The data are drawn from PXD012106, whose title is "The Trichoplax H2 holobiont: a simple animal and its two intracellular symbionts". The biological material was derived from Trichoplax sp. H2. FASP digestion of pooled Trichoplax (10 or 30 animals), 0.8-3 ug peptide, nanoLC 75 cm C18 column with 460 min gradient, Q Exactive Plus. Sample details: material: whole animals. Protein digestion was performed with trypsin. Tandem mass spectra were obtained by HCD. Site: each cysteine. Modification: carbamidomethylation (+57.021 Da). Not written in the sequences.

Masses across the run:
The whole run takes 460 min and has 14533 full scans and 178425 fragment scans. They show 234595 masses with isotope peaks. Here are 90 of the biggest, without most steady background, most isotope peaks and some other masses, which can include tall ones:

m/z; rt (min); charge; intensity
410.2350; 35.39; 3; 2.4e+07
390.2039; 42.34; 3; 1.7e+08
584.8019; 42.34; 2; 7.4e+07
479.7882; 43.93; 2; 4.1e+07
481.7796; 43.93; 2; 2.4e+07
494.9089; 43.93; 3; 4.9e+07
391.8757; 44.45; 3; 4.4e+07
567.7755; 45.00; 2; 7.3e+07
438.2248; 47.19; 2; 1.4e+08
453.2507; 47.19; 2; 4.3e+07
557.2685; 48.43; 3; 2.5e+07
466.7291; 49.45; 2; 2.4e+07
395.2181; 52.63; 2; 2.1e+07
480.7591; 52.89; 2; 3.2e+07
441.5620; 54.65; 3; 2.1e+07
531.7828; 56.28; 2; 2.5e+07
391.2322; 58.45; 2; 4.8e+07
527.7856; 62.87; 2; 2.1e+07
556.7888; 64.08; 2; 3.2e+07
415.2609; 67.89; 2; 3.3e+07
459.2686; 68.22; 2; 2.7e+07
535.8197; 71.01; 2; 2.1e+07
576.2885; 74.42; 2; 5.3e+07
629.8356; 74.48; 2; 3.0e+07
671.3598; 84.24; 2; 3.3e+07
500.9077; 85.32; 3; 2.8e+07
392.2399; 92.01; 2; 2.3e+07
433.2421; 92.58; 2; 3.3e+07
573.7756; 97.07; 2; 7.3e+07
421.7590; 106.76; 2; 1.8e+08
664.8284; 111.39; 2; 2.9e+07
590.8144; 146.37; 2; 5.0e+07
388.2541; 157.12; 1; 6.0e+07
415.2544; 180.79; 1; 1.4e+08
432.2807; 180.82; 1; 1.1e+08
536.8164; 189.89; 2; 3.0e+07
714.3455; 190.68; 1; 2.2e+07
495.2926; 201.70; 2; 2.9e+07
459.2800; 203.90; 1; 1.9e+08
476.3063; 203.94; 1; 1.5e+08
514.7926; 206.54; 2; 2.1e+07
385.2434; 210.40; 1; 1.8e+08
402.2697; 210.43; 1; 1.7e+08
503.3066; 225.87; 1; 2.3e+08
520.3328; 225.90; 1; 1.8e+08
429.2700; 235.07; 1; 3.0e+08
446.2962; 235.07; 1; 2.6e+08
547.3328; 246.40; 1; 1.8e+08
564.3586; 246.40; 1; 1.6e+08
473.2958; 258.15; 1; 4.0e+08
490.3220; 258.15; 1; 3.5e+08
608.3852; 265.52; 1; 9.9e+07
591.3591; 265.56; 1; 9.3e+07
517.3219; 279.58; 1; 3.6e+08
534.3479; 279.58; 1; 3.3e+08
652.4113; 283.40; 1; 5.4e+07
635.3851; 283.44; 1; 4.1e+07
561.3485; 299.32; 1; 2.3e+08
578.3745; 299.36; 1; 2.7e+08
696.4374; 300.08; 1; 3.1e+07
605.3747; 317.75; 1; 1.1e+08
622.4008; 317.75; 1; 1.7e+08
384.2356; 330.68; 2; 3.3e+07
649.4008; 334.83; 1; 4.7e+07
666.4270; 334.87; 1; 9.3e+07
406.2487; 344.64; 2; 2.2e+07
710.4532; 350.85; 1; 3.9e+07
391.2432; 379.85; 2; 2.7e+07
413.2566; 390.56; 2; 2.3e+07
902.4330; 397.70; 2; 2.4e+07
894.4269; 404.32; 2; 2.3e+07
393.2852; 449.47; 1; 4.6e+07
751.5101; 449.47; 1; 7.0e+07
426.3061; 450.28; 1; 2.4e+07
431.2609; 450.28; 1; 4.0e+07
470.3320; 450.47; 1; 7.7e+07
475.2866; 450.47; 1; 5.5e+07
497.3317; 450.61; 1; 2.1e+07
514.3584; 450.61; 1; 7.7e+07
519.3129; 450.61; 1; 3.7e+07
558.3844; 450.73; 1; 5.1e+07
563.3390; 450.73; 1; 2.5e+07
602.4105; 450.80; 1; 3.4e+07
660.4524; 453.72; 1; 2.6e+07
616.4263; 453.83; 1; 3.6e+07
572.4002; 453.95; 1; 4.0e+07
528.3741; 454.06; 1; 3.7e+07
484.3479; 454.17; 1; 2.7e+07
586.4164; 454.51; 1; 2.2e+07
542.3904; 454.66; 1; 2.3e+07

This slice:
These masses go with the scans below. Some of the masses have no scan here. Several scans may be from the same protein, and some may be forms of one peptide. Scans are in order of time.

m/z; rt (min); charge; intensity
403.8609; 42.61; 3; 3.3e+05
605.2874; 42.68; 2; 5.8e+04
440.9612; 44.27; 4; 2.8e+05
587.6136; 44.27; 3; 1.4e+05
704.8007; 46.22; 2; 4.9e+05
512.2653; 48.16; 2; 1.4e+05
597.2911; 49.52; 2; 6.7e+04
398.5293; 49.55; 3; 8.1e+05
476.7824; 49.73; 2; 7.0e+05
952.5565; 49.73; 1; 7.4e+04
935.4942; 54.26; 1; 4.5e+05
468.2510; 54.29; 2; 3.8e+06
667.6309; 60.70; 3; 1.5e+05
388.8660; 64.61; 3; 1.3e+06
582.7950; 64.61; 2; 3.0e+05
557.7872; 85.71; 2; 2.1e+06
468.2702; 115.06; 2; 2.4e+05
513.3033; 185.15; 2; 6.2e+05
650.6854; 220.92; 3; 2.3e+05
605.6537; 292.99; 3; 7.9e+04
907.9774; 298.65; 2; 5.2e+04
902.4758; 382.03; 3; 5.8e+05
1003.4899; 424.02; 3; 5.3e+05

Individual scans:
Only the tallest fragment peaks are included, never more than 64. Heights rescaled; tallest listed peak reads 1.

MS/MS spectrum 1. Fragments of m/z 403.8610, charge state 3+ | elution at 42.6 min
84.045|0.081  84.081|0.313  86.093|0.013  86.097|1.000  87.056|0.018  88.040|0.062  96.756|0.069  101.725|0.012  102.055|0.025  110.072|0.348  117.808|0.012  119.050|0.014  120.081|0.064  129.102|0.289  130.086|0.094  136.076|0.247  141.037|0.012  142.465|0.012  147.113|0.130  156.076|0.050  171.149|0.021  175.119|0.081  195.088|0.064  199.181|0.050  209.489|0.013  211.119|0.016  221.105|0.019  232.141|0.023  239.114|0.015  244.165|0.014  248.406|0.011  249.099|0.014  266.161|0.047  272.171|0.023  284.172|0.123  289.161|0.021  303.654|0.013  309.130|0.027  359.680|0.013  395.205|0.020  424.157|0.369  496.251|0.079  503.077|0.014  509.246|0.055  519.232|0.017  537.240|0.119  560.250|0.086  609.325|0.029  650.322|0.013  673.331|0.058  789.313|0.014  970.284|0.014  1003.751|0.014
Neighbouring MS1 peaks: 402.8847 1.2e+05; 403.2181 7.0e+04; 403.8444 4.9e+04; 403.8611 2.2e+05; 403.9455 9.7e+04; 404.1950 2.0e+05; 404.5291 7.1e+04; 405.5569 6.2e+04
Likeliest peptide: HGNDLLM(+15.99)EHK
Est. probability: 99%
Protein: Uncharacterized protein (TRIADDRAFT_63279, B3RVI5, Trichoplax adhaerens)
Assignments:
84.045: immonium E-H2O
84.081: immonium K-NH3
86.097: immonium L/I
87.056: immonium N
88.040: immonium D
102.055: immonium E
110.072: immonium H
129.102: y1-H2O
130.086: y1-NH3
147.113: y1
195.088: b2
266.161: y2-H2O
284.172: y2
309.130: b3
395.205: y3-H2O
424.157: b4
496.251: y4-CH4SO
509.246: a5
519.232: b5-H2O
537.240: b5
560.250: y4
650.322: b6
673.331: y5

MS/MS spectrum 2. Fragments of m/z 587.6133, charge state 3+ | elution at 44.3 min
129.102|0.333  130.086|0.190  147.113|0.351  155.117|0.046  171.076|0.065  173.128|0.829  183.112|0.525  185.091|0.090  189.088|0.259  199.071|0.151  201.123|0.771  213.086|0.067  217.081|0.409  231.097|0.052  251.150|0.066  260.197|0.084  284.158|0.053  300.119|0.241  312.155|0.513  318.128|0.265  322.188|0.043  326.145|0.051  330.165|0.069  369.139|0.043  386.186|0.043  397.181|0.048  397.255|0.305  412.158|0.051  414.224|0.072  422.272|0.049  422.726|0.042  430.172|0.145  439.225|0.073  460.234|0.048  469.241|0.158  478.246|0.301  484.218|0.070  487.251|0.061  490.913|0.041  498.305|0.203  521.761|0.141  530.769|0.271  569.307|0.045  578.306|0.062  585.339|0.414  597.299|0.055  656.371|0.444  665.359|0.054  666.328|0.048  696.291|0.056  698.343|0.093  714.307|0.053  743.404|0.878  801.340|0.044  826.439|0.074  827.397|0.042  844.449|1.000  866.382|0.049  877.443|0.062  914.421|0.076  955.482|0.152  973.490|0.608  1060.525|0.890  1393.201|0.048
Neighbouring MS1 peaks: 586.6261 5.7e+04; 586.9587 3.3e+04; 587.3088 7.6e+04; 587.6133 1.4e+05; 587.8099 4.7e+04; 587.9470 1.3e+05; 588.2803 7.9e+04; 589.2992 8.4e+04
Likeliest peptide: EYHPDKNPDAGDKFK
Est. probability: 90%
Protein: Uncharacterized protein (TRIADDRAFT_63279, B3RVI5, Trichoplax adhaerens)
Assignments:
129.102: y1-H2O
130.086: y1-NH3
147.113: y1
412.158: b3-H2O
422.272: y3
430.172: b3
439.225: y8(2+)
665.359: y6
666.328: y12(2+)
866.382: b7-H2O
877.443: y8
Probable second peptide in the scan: ISETSASTHIK [z=2] - b2 201.123, y2 260.197, b3 330.165, y3 397.255, y4 498.305, y5 585.339, y6 656.371, y7 743.404, y8 844.449, b9 914.421, y9 973.490, y10 1060.525

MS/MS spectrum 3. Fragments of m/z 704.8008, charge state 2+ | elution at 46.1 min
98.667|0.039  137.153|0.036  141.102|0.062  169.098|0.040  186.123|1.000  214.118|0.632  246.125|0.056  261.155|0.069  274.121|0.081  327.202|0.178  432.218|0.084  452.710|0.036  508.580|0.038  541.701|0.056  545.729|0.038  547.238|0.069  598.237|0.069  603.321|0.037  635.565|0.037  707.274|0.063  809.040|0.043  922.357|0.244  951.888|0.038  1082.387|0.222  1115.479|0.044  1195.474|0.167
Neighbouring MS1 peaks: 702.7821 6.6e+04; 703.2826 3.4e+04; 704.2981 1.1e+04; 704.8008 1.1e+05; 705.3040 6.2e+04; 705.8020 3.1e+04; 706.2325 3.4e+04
Likeliest peptide: NVICSQCDGNGGK
Est. probability: 99%
Protein: Uncharacterized protein (TRIADDRAFT_63279, B3RVI5, Trichoplax adhaerens)
Assignments:
186.123: a2
214.118: b2
261.155: y3
274.121: y6(2+)
327.202: b3
432.218: y5
541.701: y10(2+)
547.238: y6
598.237: y11(2+)
707.274: y7
922.357: y9
1082.387: y10
1195.474: y11

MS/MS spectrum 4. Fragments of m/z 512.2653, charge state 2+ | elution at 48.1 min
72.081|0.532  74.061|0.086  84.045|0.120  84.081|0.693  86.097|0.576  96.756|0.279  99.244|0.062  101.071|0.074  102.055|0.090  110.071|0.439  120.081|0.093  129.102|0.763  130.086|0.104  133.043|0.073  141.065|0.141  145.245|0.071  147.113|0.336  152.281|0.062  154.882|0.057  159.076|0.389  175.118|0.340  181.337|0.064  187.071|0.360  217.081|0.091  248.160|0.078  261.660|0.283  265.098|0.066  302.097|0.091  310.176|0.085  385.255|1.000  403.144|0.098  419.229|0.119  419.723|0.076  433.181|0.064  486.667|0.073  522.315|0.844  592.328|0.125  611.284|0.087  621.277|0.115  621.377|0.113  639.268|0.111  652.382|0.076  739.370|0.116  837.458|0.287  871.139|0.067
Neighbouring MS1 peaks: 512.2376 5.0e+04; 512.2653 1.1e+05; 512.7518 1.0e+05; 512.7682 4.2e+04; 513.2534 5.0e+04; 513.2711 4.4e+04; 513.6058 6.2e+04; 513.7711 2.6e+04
Likeliest peptide: GEDTVHPLR
Est. probability: 99%
Protein: Uncharacterized protein (TRIADDRAFT_63279, B3RVI5, Trichoplax adhaerens)
Assignments:
72.081: immonium V
74.061: immonium T
84.045: immonium E-H2O
86.097: immonium L/I
102.055: immonium E
110.071: immonium H
159.076: a2
175.118: y1
187.071: b2
217.081: internal DT
261.660: y4(2+)
302.097: b3
385.255: y3
403.144: b4
419.229: y7(2+)
522.315: y4
621.377: y5
639.268: b6
837.458: y7

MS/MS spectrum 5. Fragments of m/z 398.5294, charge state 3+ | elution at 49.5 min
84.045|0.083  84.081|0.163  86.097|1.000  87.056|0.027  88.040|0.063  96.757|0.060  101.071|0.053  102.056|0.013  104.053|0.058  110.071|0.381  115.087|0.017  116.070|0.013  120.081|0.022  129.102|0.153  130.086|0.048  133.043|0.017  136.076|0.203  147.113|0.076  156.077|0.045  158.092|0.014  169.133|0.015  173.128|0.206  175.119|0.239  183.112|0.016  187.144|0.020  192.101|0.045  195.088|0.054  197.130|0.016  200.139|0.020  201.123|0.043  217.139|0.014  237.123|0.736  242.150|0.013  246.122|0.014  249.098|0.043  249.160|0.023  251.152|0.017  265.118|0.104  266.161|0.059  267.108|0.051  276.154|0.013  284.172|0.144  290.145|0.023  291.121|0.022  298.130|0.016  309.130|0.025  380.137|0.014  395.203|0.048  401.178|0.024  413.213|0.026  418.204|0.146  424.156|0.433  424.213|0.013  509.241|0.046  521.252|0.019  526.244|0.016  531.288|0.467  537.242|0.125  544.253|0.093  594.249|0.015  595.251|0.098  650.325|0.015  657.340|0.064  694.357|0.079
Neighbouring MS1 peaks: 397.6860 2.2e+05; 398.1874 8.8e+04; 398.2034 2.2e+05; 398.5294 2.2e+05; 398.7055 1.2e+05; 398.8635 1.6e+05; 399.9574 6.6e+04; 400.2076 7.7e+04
Against scan 1, this peptide measures about 15.99 Da lighter. Shared peaks include that scan's b2, b3, b4, b5, b6, y1 and y2. Moved by the same mass: that scan's y4 to 544.253, y5 to 657.340.
Likeliest peptide: HGNDLLMEHK
Est. probability: 99%
Protein: Uncharacterized protein (TRIADDRAFT_63279, B3RVI5, Trichoplax adhaerens)
Assignments:
84.045: immonium E-H2O
84.081: immonium K-NH3
86.097: immonium L/I
87.056: immonium N
88.040: immonium D
102.056: immonium E
104.053: immonium M
110.071: immonium H
129.102: y1-H2O
130.086: y1-NH3
147.113: y1
195.088: b2
249.098: internal EH-H2O
266.161: y2-H2O
267.108: internal EH
284.172: y2
291.121: b3-H2O
309.130: b3
395.203: y3-H2O
413.213: y3
424.156: b4
526.244: y4-H2O
537.242: b5
544.253: y4
650.325: b6
657.340: y5

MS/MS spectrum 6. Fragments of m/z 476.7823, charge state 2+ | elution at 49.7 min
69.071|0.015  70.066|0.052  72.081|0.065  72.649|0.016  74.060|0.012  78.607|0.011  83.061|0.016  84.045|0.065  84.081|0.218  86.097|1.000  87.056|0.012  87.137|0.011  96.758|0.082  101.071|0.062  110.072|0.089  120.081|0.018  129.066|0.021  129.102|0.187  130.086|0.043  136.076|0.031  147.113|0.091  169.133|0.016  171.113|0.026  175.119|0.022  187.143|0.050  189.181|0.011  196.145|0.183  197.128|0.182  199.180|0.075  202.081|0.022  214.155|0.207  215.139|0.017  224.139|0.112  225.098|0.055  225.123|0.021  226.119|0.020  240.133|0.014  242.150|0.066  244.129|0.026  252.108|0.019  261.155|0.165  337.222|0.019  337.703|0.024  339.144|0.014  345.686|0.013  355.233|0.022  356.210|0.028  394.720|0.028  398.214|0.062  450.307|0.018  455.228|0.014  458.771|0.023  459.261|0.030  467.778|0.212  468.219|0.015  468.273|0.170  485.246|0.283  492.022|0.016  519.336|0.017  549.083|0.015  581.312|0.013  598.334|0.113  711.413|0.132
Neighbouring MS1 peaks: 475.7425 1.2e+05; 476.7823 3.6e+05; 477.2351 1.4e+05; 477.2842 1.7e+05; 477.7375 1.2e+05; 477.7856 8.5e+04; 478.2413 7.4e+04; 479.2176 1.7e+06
Likeliest peptide: QLLISHNK
Est. probability: 99%
Protein: Uncharacterized protein (TRIADDRAFT_63279, B3RVI5, Trichoplax adhaerens)
Assignments:
84.045: immonium Q-NH3
84.081: immonium K-NH3
86.097: immonium L/I
87.056: immonium N
101.071: a1
110.072: immonium H
129.102: y1-H2O
130.086: y1-NH3
147.113: y1
214.155: a2
224.139: b2-H2O
225.098: internal SH
225.123: b2-NH3
242.150: b2
244.129: y2-NH3
252.108: internal HN
261.155: y2
337.222: b3-H2O
337.703: b6-H2O(2+)
355.233: b3
356.210: y6(2+)
394.720: b7-H2O(2+)
398.214: y3
450.307: b4-H2O
467.778: prec-H2O(2+)
468.219: y4-NH3
468.273: prec-NH3(2+)
485.246: y4
598.334: y5
711.413: y6

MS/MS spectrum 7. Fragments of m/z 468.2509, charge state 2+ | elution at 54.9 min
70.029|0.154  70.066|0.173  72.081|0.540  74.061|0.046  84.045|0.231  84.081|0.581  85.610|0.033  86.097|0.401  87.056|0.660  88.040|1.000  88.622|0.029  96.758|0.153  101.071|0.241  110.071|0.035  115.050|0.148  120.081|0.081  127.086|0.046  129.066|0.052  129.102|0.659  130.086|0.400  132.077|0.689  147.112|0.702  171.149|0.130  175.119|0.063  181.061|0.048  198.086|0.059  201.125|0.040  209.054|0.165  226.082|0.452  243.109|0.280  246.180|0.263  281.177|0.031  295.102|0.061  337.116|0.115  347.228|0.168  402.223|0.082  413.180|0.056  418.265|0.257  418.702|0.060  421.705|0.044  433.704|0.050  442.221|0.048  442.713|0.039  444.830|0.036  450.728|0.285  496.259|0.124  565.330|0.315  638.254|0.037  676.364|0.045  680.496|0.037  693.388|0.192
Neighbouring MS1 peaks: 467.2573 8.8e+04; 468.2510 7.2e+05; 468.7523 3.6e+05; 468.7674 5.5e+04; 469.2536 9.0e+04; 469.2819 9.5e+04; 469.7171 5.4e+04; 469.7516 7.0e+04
Likeliest peptide: NQQFATVK
Est. probability: 99%
Protein: AB hydrolase-1 domain-containing protein (TRIADDRAFT_64295, B3S950, Trichoplax adhaerens)
Assignments:
72.081: immonium V
74.061: immonium T
84.045: immonium Q-NH3
84.081: immonium K-NH3
87.056: a1
101.071: immonium Q
120.081: immonium F
129.102: y1-H2O
130.086: y1-NH3
147.112: y1
201.125: y4-NH3(2+)
226.082: b2-NH3
243.109: b2
246.180: y2
347.228: y3
402.223: y7-H2O(2+)
418.265: y4
565.330: y5
676.364: y6-NH3
693.388: y6

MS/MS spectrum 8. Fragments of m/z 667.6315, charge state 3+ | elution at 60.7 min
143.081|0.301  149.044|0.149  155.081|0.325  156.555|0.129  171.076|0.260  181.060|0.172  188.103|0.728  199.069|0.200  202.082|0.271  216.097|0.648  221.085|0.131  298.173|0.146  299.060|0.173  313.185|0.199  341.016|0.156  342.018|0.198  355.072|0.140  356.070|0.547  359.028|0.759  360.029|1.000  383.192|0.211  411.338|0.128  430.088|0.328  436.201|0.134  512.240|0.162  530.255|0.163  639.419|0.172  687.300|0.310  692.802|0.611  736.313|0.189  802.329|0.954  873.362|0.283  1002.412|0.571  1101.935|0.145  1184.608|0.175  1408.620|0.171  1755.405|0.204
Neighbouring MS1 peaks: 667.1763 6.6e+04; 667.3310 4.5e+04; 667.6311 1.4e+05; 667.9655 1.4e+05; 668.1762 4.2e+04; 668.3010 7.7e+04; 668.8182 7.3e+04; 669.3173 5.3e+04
Likeliest peptide: unknown

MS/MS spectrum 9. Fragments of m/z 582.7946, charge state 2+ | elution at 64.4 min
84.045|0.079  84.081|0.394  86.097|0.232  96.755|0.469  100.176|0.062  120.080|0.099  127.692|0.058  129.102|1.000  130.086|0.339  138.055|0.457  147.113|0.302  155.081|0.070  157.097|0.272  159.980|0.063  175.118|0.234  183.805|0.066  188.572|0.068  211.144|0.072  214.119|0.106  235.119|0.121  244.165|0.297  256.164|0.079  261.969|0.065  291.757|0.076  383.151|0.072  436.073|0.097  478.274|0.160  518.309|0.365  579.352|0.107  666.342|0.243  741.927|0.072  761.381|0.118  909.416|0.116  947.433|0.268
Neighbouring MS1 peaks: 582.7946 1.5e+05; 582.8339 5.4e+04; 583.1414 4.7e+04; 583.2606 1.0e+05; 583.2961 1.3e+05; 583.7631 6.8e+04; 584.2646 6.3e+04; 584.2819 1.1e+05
Likeliest peptide: GVVNEGMPHPK
Est. probability: 99%
Protein: Uncharacterized protein (TRIADDRAFT_63279, B3RVI5, Trichoplax adhaerens)
Assignments:
84.045: immonium E-H2O
84.081: immonium K-NH3
129.102: a2
130.086: y1-NH3
147.113: y1
157.097: b2
214.119: internal VN
235.119: internal PH
244.165: y2
256.164: b3
478.274: y4
666.342: y6
909.416: y8

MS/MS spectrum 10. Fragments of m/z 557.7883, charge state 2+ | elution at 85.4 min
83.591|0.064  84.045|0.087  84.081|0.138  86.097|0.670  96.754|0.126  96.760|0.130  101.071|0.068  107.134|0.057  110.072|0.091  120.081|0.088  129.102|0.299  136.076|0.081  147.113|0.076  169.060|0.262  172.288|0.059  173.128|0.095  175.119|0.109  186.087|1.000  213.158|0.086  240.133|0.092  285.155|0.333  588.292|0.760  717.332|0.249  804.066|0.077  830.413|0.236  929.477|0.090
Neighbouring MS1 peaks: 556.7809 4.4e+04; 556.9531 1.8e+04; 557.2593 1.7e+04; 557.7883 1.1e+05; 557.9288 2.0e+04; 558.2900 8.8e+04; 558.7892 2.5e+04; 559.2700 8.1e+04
Likeliest peptide: GQVIEPGCVR
Est. probability: 99%
Protein: Uncharacterized protein (TRIADDRAFT_63279, B3RVI5, Trichoplax adhaerens)
Assignments:
84.045: immonium E-H2O
86.097: immonium L/I
101.071: immonium Q
169.060: b2-NH3
175.119: y1
186.087: b2
213.158: internal VI
285.155: b3
588.292: y5
717.332: y6
830.413: y7
929.477: y8

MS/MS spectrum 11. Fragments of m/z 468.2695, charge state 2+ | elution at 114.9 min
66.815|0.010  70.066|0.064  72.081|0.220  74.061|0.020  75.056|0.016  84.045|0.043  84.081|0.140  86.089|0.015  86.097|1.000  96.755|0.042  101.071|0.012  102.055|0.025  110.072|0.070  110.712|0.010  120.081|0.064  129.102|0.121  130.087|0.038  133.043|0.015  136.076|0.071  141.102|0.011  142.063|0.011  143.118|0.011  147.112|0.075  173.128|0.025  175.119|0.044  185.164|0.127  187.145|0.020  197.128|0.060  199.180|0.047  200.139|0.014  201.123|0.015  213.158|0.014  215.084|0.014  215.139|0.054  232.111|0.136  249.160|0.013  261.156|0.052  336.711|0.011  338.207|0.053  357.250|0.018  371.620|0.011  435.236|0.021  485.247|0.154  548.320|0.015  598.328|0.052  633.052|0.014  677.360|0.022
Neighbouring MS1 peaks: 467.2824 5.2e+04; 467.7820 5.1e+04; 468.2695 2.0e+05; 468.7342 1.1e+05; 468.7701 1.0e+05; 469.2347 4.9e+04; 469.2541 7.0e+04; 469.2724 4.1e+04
Compared with scan 6, this peptide measures about 17.03 Da lighter. Recurring here: scan 6's y1, y2, y4 and y5. Moved by the same mass: scan 6's b3 to 338.207.
Likeliest peptide: (-17.03)-QLLISHNK
Est. probability: 95%
Protein: Uncharacterized protein (TRIADDRAFT_63279, B3RVI5, Trichoplax adhaerens)
Assignments:
84.045: a1
84.081: immonium K-NH3
86.097: immonium L/I
101.071: immonium Q
110.072: immonium H
129.102: y1-H2O
130.087: y1-NH3
147.112: y1
173.128: internal IS-CO
197.128: a2
201.123: internal IS
261.156: y2
338.207: b3
485.247: y4
598.328: y5

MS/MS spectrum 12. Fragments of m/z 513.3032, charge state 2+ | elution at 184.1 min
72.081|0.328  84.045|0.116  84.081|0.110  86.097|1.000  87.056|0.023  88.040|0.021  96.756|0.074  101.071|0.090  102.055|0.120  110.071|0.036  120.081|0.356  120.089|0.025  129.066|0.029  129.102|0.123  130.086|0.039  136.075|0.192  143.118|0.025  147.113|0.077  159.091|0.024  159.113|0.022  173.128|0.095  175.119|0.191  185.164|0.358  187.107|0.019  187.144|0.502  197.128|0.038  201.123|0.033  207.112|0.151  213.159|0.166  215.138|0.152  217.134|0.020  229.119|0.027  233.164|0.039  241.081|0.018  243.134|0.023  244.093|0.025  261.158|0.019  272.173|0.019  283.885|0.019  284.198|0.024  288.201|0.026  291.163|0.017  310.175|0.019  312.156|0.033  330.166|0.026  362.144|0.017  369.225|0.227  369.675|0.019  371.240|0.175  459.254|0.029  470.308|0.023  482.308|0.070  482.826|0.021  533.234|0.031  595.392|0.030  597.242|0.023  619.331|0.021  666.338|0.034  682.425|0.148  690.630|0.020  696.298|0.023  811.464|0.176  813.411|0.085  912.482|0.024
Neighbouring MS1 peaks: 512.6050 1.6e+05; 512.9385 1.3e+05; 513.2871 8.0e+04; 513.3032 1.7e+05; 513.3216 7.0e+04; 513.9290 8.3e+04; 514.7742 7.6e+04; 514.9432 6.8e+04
Likeliest peptide: TLESLLPPR
Est. probability: 99%
Protein: Uncharacterized protein (TRIADDRAFT_63279, B3RVI5, Trichoplax adhaerens)
Assignments:
84.045: immonium E-H2O
86.097: immonium L/I
102.055: immonium E
173.128: internal SL-CO
175.119: y1
187.144: a2
197.128: b2-H2O
201.123: internal SL
215.138: b2
243.134: internal LE
272.173: y2
312.156: internal LES-H2O
330.166: internal LES
369.225: y3
482.308: y4
595.392: y5
682.425: y6
811.464: y7

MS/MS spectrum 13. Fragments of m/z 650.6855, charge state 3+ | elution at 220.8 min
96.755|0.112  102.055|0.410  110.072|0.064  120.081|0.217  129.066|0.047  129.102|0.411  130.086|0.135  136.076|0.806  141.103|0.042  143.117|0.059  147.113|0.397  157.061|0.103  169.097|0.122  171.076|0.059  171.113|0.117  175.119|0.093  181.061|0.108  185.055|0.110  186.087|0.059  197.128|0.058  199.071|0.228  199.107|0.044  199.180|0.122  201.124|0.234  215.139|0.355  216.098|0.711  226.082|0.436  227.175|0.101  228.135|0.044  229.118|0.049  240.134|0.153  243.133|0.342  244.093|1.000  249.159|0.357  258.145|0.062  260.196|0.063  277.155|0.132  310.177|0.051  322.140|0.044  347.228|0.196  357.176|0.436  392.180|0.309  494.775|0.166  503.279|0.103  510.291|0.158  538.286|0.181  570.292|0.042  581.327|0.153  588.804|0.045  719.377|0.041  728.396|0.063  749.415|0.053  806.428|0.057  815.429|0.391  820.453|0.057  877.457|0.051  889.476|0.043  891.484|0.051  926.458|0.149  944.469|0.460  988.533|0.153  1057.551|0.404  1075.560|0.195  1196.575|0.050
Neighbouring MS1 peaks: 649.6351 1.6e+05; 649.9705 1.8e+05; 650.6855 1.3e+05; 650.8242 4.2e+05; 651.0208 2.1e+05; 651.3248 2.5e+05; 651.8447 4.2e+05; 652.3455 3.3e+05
Likeliest peptide: LYDILGVTPTASDSELKK
Est. probability: 90%
Protein: Uncharacterized protein (TRIADDRAFT_63279, B3RVI5, Trichoplax adhaerens)
Assignments:
102.055: immonium E
129.102: y1-H2O
130.086: y1-NH3
136.076: immonium Y
147.113: y1
240.134: internal GVT-H2O
249.159: a2
258.145: internal GVT
277.155: b2
392.180: b3
538.286: y10(2+)
588.804: y11(2+)
806.428: y7
877.457: y8
1057.551: y10-H2O
1075.560: y10
Probable second peptide in the scan: NELESFAYSLK [z=2] - b2 244.093, y2 260.196, y3 347.228, b3 357.176, y4 510.291, y5 581.327, y6 728.396, y7 815.429, y8 944.469

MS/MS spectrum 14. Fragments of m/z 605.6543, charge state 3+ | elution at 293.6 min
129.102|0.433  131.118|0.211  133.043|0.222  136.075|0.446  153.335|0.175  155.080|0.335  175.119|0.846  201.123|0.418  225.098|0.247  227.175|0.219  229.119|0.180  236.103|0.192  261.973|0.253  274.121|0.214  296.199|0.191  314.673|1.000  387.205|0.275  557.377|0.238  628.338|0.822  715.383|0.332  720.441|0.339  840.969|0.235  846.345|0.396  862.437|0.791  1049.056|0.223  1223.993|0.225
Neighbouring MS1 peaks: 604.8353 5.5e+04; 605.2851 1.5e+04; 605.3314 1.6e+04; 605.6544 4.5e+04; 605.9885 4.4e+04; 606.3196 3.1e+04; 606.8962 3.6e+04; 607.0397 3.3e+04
Likeliest peptide: LCILAEPGVFSPNIER
Est. probability: 90%
Protein: AB hydrolase-1 domain-containing protein (TRIADDRAFT_64295, B3S950, Trichoplax adhaerens)
Assignments:
133.043: immonium C(cam)
155.080: internal PG
175.119: y1
227.175: internal IL
274.121: b2
314.673: y5(2+)
387.205: b3
628.338: y5
862.437: y7

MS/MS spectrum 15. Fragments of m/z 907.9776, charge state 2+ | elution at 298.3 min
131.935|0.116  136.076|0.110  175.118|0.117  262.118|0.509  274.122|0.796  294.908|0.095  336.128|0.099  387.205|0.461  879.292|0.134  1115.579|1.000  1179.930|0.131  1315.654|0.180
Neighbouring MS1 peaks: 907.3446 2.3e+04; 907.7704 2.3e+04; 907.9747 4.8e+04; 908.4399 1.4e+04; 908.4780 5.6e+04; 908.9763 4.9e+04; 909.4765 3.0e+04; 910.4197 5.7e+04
Same neutral mass as scan 14, at another charge, but 5 min later. Shared peaks include scan 14's b2, b3 and y1.
Likeliest peptide: LCILAEPGVFSPNIER
Est. probability: 90%
Protein: AB hydrolase-1 domain-containing protein (TRIADDRAFT_64295, B3S950, Trichoplax adhaerens)
Assignments:
175.118: y1
274.122: b2
387.205: b3
1115.579: y10
1315.654: y12

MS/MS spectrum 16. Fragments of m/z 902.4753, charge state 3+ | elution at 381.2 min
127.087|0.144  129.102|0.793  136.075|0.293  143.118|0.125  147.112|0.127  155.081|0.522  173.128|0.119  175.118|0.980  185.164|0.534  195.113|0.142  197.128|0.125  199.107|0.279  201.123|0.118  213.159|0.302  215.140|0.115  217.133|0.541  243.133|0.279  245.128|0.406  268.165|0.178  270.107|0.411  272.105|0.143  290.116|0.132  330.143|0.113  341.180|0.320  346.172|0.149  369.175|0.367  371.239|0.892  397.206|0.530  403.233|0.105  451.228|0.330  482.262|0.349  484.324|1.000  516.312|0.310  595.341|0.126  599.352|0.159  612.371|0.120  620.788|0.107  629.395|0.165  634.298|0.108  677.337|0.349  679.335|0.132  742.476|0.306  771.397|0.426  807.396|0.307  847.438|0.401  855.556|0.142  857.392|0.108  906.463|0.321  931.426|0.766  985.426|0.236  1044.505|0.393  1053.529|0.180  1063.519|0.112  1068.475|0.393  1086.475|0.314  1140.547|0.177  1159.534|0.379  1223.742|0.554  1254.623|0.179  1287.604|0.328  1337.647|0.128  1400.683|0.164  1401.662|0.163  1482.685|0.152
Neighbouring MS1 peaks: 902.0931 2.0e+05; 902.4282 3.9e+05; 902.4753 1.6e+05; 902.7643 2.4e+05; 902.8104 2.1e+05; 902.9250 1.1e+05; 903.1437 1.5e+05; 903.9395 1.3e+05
Likeliest peptide: ITFHGEGDQTPGLEPGDVIIILQQK
Est. probability: 99%
Protein: Uncharacterized protein (TRIADDRAFT_63279, B3RVI5, Trichoplax adhaerens)
Assignments:
129.102: y1-H2O
147.112: y1
197.128: b2-H2O
215.140: b2
403.233: y3
516.312: y4
612.371: y11(2+)
620.788: b12(2+)
629.395: y5
677.337: b13(2+)
742.476: y6
855.556: y7
857.392: b8
985.426: b9
1068.475: b10-H2O
1086.475: b10
1223.742: y11
1482.685: b14

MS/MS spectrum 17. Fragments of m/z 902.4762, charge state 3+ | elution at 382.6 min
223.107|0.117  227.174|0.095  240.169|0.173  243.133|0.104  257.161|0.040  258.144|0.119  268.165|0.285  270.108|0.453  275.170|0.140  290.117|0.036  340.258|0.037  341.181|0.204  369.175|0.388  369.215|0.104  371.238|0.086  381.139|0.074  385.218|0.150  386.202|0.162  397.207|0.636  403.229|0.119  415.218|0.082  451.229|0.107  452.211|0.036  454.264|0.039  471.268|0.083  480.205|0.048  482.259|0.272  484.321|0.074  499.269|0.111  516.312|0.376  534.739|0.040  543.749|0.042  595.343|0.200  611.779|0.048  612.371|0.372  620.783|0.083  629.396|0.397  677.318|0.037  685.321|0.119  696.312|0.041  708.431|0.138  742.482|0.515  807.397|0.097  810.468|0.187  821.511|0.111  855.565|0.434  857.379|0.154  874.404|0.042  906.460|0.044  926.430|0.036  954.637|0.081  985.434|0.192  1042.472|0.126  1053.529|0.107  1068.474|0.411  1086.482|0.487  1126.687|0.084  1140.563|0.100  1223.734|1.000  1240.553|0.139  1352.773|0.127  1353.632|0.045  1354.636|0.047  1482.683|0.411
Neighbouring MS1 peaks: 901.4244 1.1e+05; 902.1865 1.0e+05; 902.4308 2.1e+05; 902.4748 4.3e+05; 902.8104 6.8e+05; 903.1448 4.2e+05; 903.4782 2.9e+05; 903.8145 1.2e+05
The same precursor as scan 16. The peaks in common include scan 16's b14, y3, y4, y5, y6, y7, y11 and y11(2+).
Likeliest peptide: ITFHGEGDQTPGLEPGDVIIILQQK
Est. probability: 99%
Protein: Uncharacterized protein (TRIADDRAFT_63279, B3RVI5, Trichoplax adhaerens)
Assignments:
227.174: internal II
243.133: internal LE
257.161: y2-H2O
258.144: y2-NH3
268.165: internal PGL
270.108: internal PGD
275.170: y2
340.258: internal III
369.175: internal PGDV
369.215: internal TPGL
385.218: y3-H2O
386.202: y3-NH3
397.207: internal PGLE
403.229: y3
471.268: a4
482.259: internal PGDVI
499.269: b4
516.312: y4
534.739: b10-H2O(2+)
543.749: b10(2+)
595.343: internal PGDVII
611.779: b12-H2O(2+)
612.371: y11(2+)
620.783: b12(2+)
629.396: y5
677.318: b13(2+)
685.321: b6
742.482: y6
810.468: y15(2+)
855.565: y7
857.379: b8
954.637: y8
985.434: b9
1068.474: b10-H2O
1086.482: b10
1126.687: y10
1223.734: y11
1240.553: b12
1352.773: y12
1353.632: b13
1354.636: b13 13C
1482.683: b14
Probable second peptide in the scan: AMSIM(+15.99)NSFVQDIFER [z=2] - b3 290.117, y3 451.229, y6 807.397, y8 1053.529, y9 1140.563

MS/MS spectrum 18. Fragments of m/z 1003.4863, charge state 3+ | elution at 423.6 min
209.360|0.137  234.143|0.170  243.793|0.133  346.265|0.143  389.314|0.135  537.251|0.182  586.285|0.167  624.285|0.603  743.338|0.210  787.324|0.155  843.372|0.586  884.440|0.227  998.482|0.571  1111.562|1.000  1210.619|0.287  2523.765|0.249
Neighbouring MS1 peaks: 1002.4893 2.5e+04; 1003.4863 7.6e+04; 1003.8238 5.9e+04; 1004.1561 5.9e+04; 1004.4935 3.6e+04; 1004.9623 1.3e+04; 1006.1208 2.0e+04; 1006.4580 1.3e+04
Likeliest peptide: GLHFMQEDSPTEIAELVINFLSSESSK
Est. probability: 90%
Protein: AB hydrolase-1 domain-containing protein (TRIADDRAFT_64295, B3S950, Trichoplax adhaerens)
Assignments:
234.143: y2
537.251: y5
586.285: b5
624.285: y6
743.338: b13(2+)
843.372: b7
884.440: y8
998.482: y9
1111.562: y10
1210.619: y11

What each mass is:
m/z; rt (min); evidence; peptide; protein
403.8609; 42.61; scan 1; HGNDLLM(+15.99)EHK; Uncharacterized protein (B3RVI5)
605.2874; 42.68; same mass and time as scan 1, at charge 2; HGNDLLM(+15.99)EHK; Uncharacterized protein (B3RVI5)
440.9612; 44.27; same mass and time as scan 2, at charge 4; EYHPDKNPDAGDKFK; Uncharacterized protein (B3RVI5)
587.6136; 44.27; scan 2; EYHPDKNPDAGDKFK; Uncharacterized protein (B3RVI5)
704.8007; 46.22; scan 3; NVICSQCDGNGGK; Uncharacterized protein (B3RVI5)
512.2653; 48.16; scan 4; GEDTVHPLR; Uncharacterized protein (B3RVI5)
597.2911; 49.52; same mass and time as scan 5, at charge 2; HGNDLLMEHK; Uncharacterized protein (B3RVI5)
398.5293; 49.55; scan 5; HGNDLLMEHK; Uncharacterized protein (B3RVI5)
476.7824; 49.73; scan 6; QLLISHNK; Uncharacterized protein (B3RVI5)
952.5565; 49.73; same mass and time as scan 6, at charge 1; QLLISHNK; Uncharacterized protein (B3RVI5)
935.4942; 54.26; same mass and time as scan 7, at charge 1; NQQFATVK; AB hydrolase-1 domain-containing protein (B3S950)
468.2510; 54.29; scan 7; NQQFATVK; AB hydrolase-1 domain-containing protein (B3S950)
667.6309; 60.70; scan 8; no label; -
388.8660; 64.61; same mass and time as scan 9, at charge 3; GVVNEGMPHPK; Uncharacterized protein (B3RVI5)
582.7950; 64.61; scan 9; GVVNEGMPHPK; Uncharacterized protein (B3RVI5)
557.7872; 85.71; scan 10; GQVIEPGCVR; Uncharacterized protein (B3RVI5)
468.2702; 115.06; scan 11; (-17.03)-QLLISHNK; Uncharacterized protein (B3RVI5)
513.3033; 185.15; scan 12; TLESLLPPR; Uncharacterized protein (B3RVI5)
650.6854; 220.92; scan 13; LYDILGVTPTASDSELKK; Uncharacterized protein (B3RVI5)
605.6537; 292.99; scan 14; LCILAEPGVFSPNIER; AB hydrolase-1 domain-containing protein (B3S950)
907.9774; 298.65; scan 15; LCILAEPGVFSPNIER; AB hydrolase-1 domain-containing protein (B3S950)
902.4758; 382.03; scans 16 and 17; ITFHGEGDQTPGLEPGDVIIILQQK; Uncharacterized protein (B3RVI5)
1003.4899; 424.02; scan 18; GLHFMQEDSPTEIAELVINFLSSESSK; AB hydrolase-1 domain-containing protein (B3S950)

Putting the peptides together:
- Scans 1, 2, 3, 4, 5, 6, 9, 10, 11, 12, 13, 16 and 17: 10 peptides of Uncharacterized protein (TRIADDRAFT_63279, B3RVI5, Trichoplax adhaerens). These scans cover residues 7-24, 32-46, 107-115, 134-146, 225-249, 257-266, 287-315 and 344-352 of its 400 residues.
- Scans 7, 14, 15 and 18: 3 peptides of AB hydrolase-1 domain-containing protein (TRIADDRAFT_64295, B3S950, Trichoplax adhaerens). These scans cover residues 250-265 and 272-306 of its 307 residues.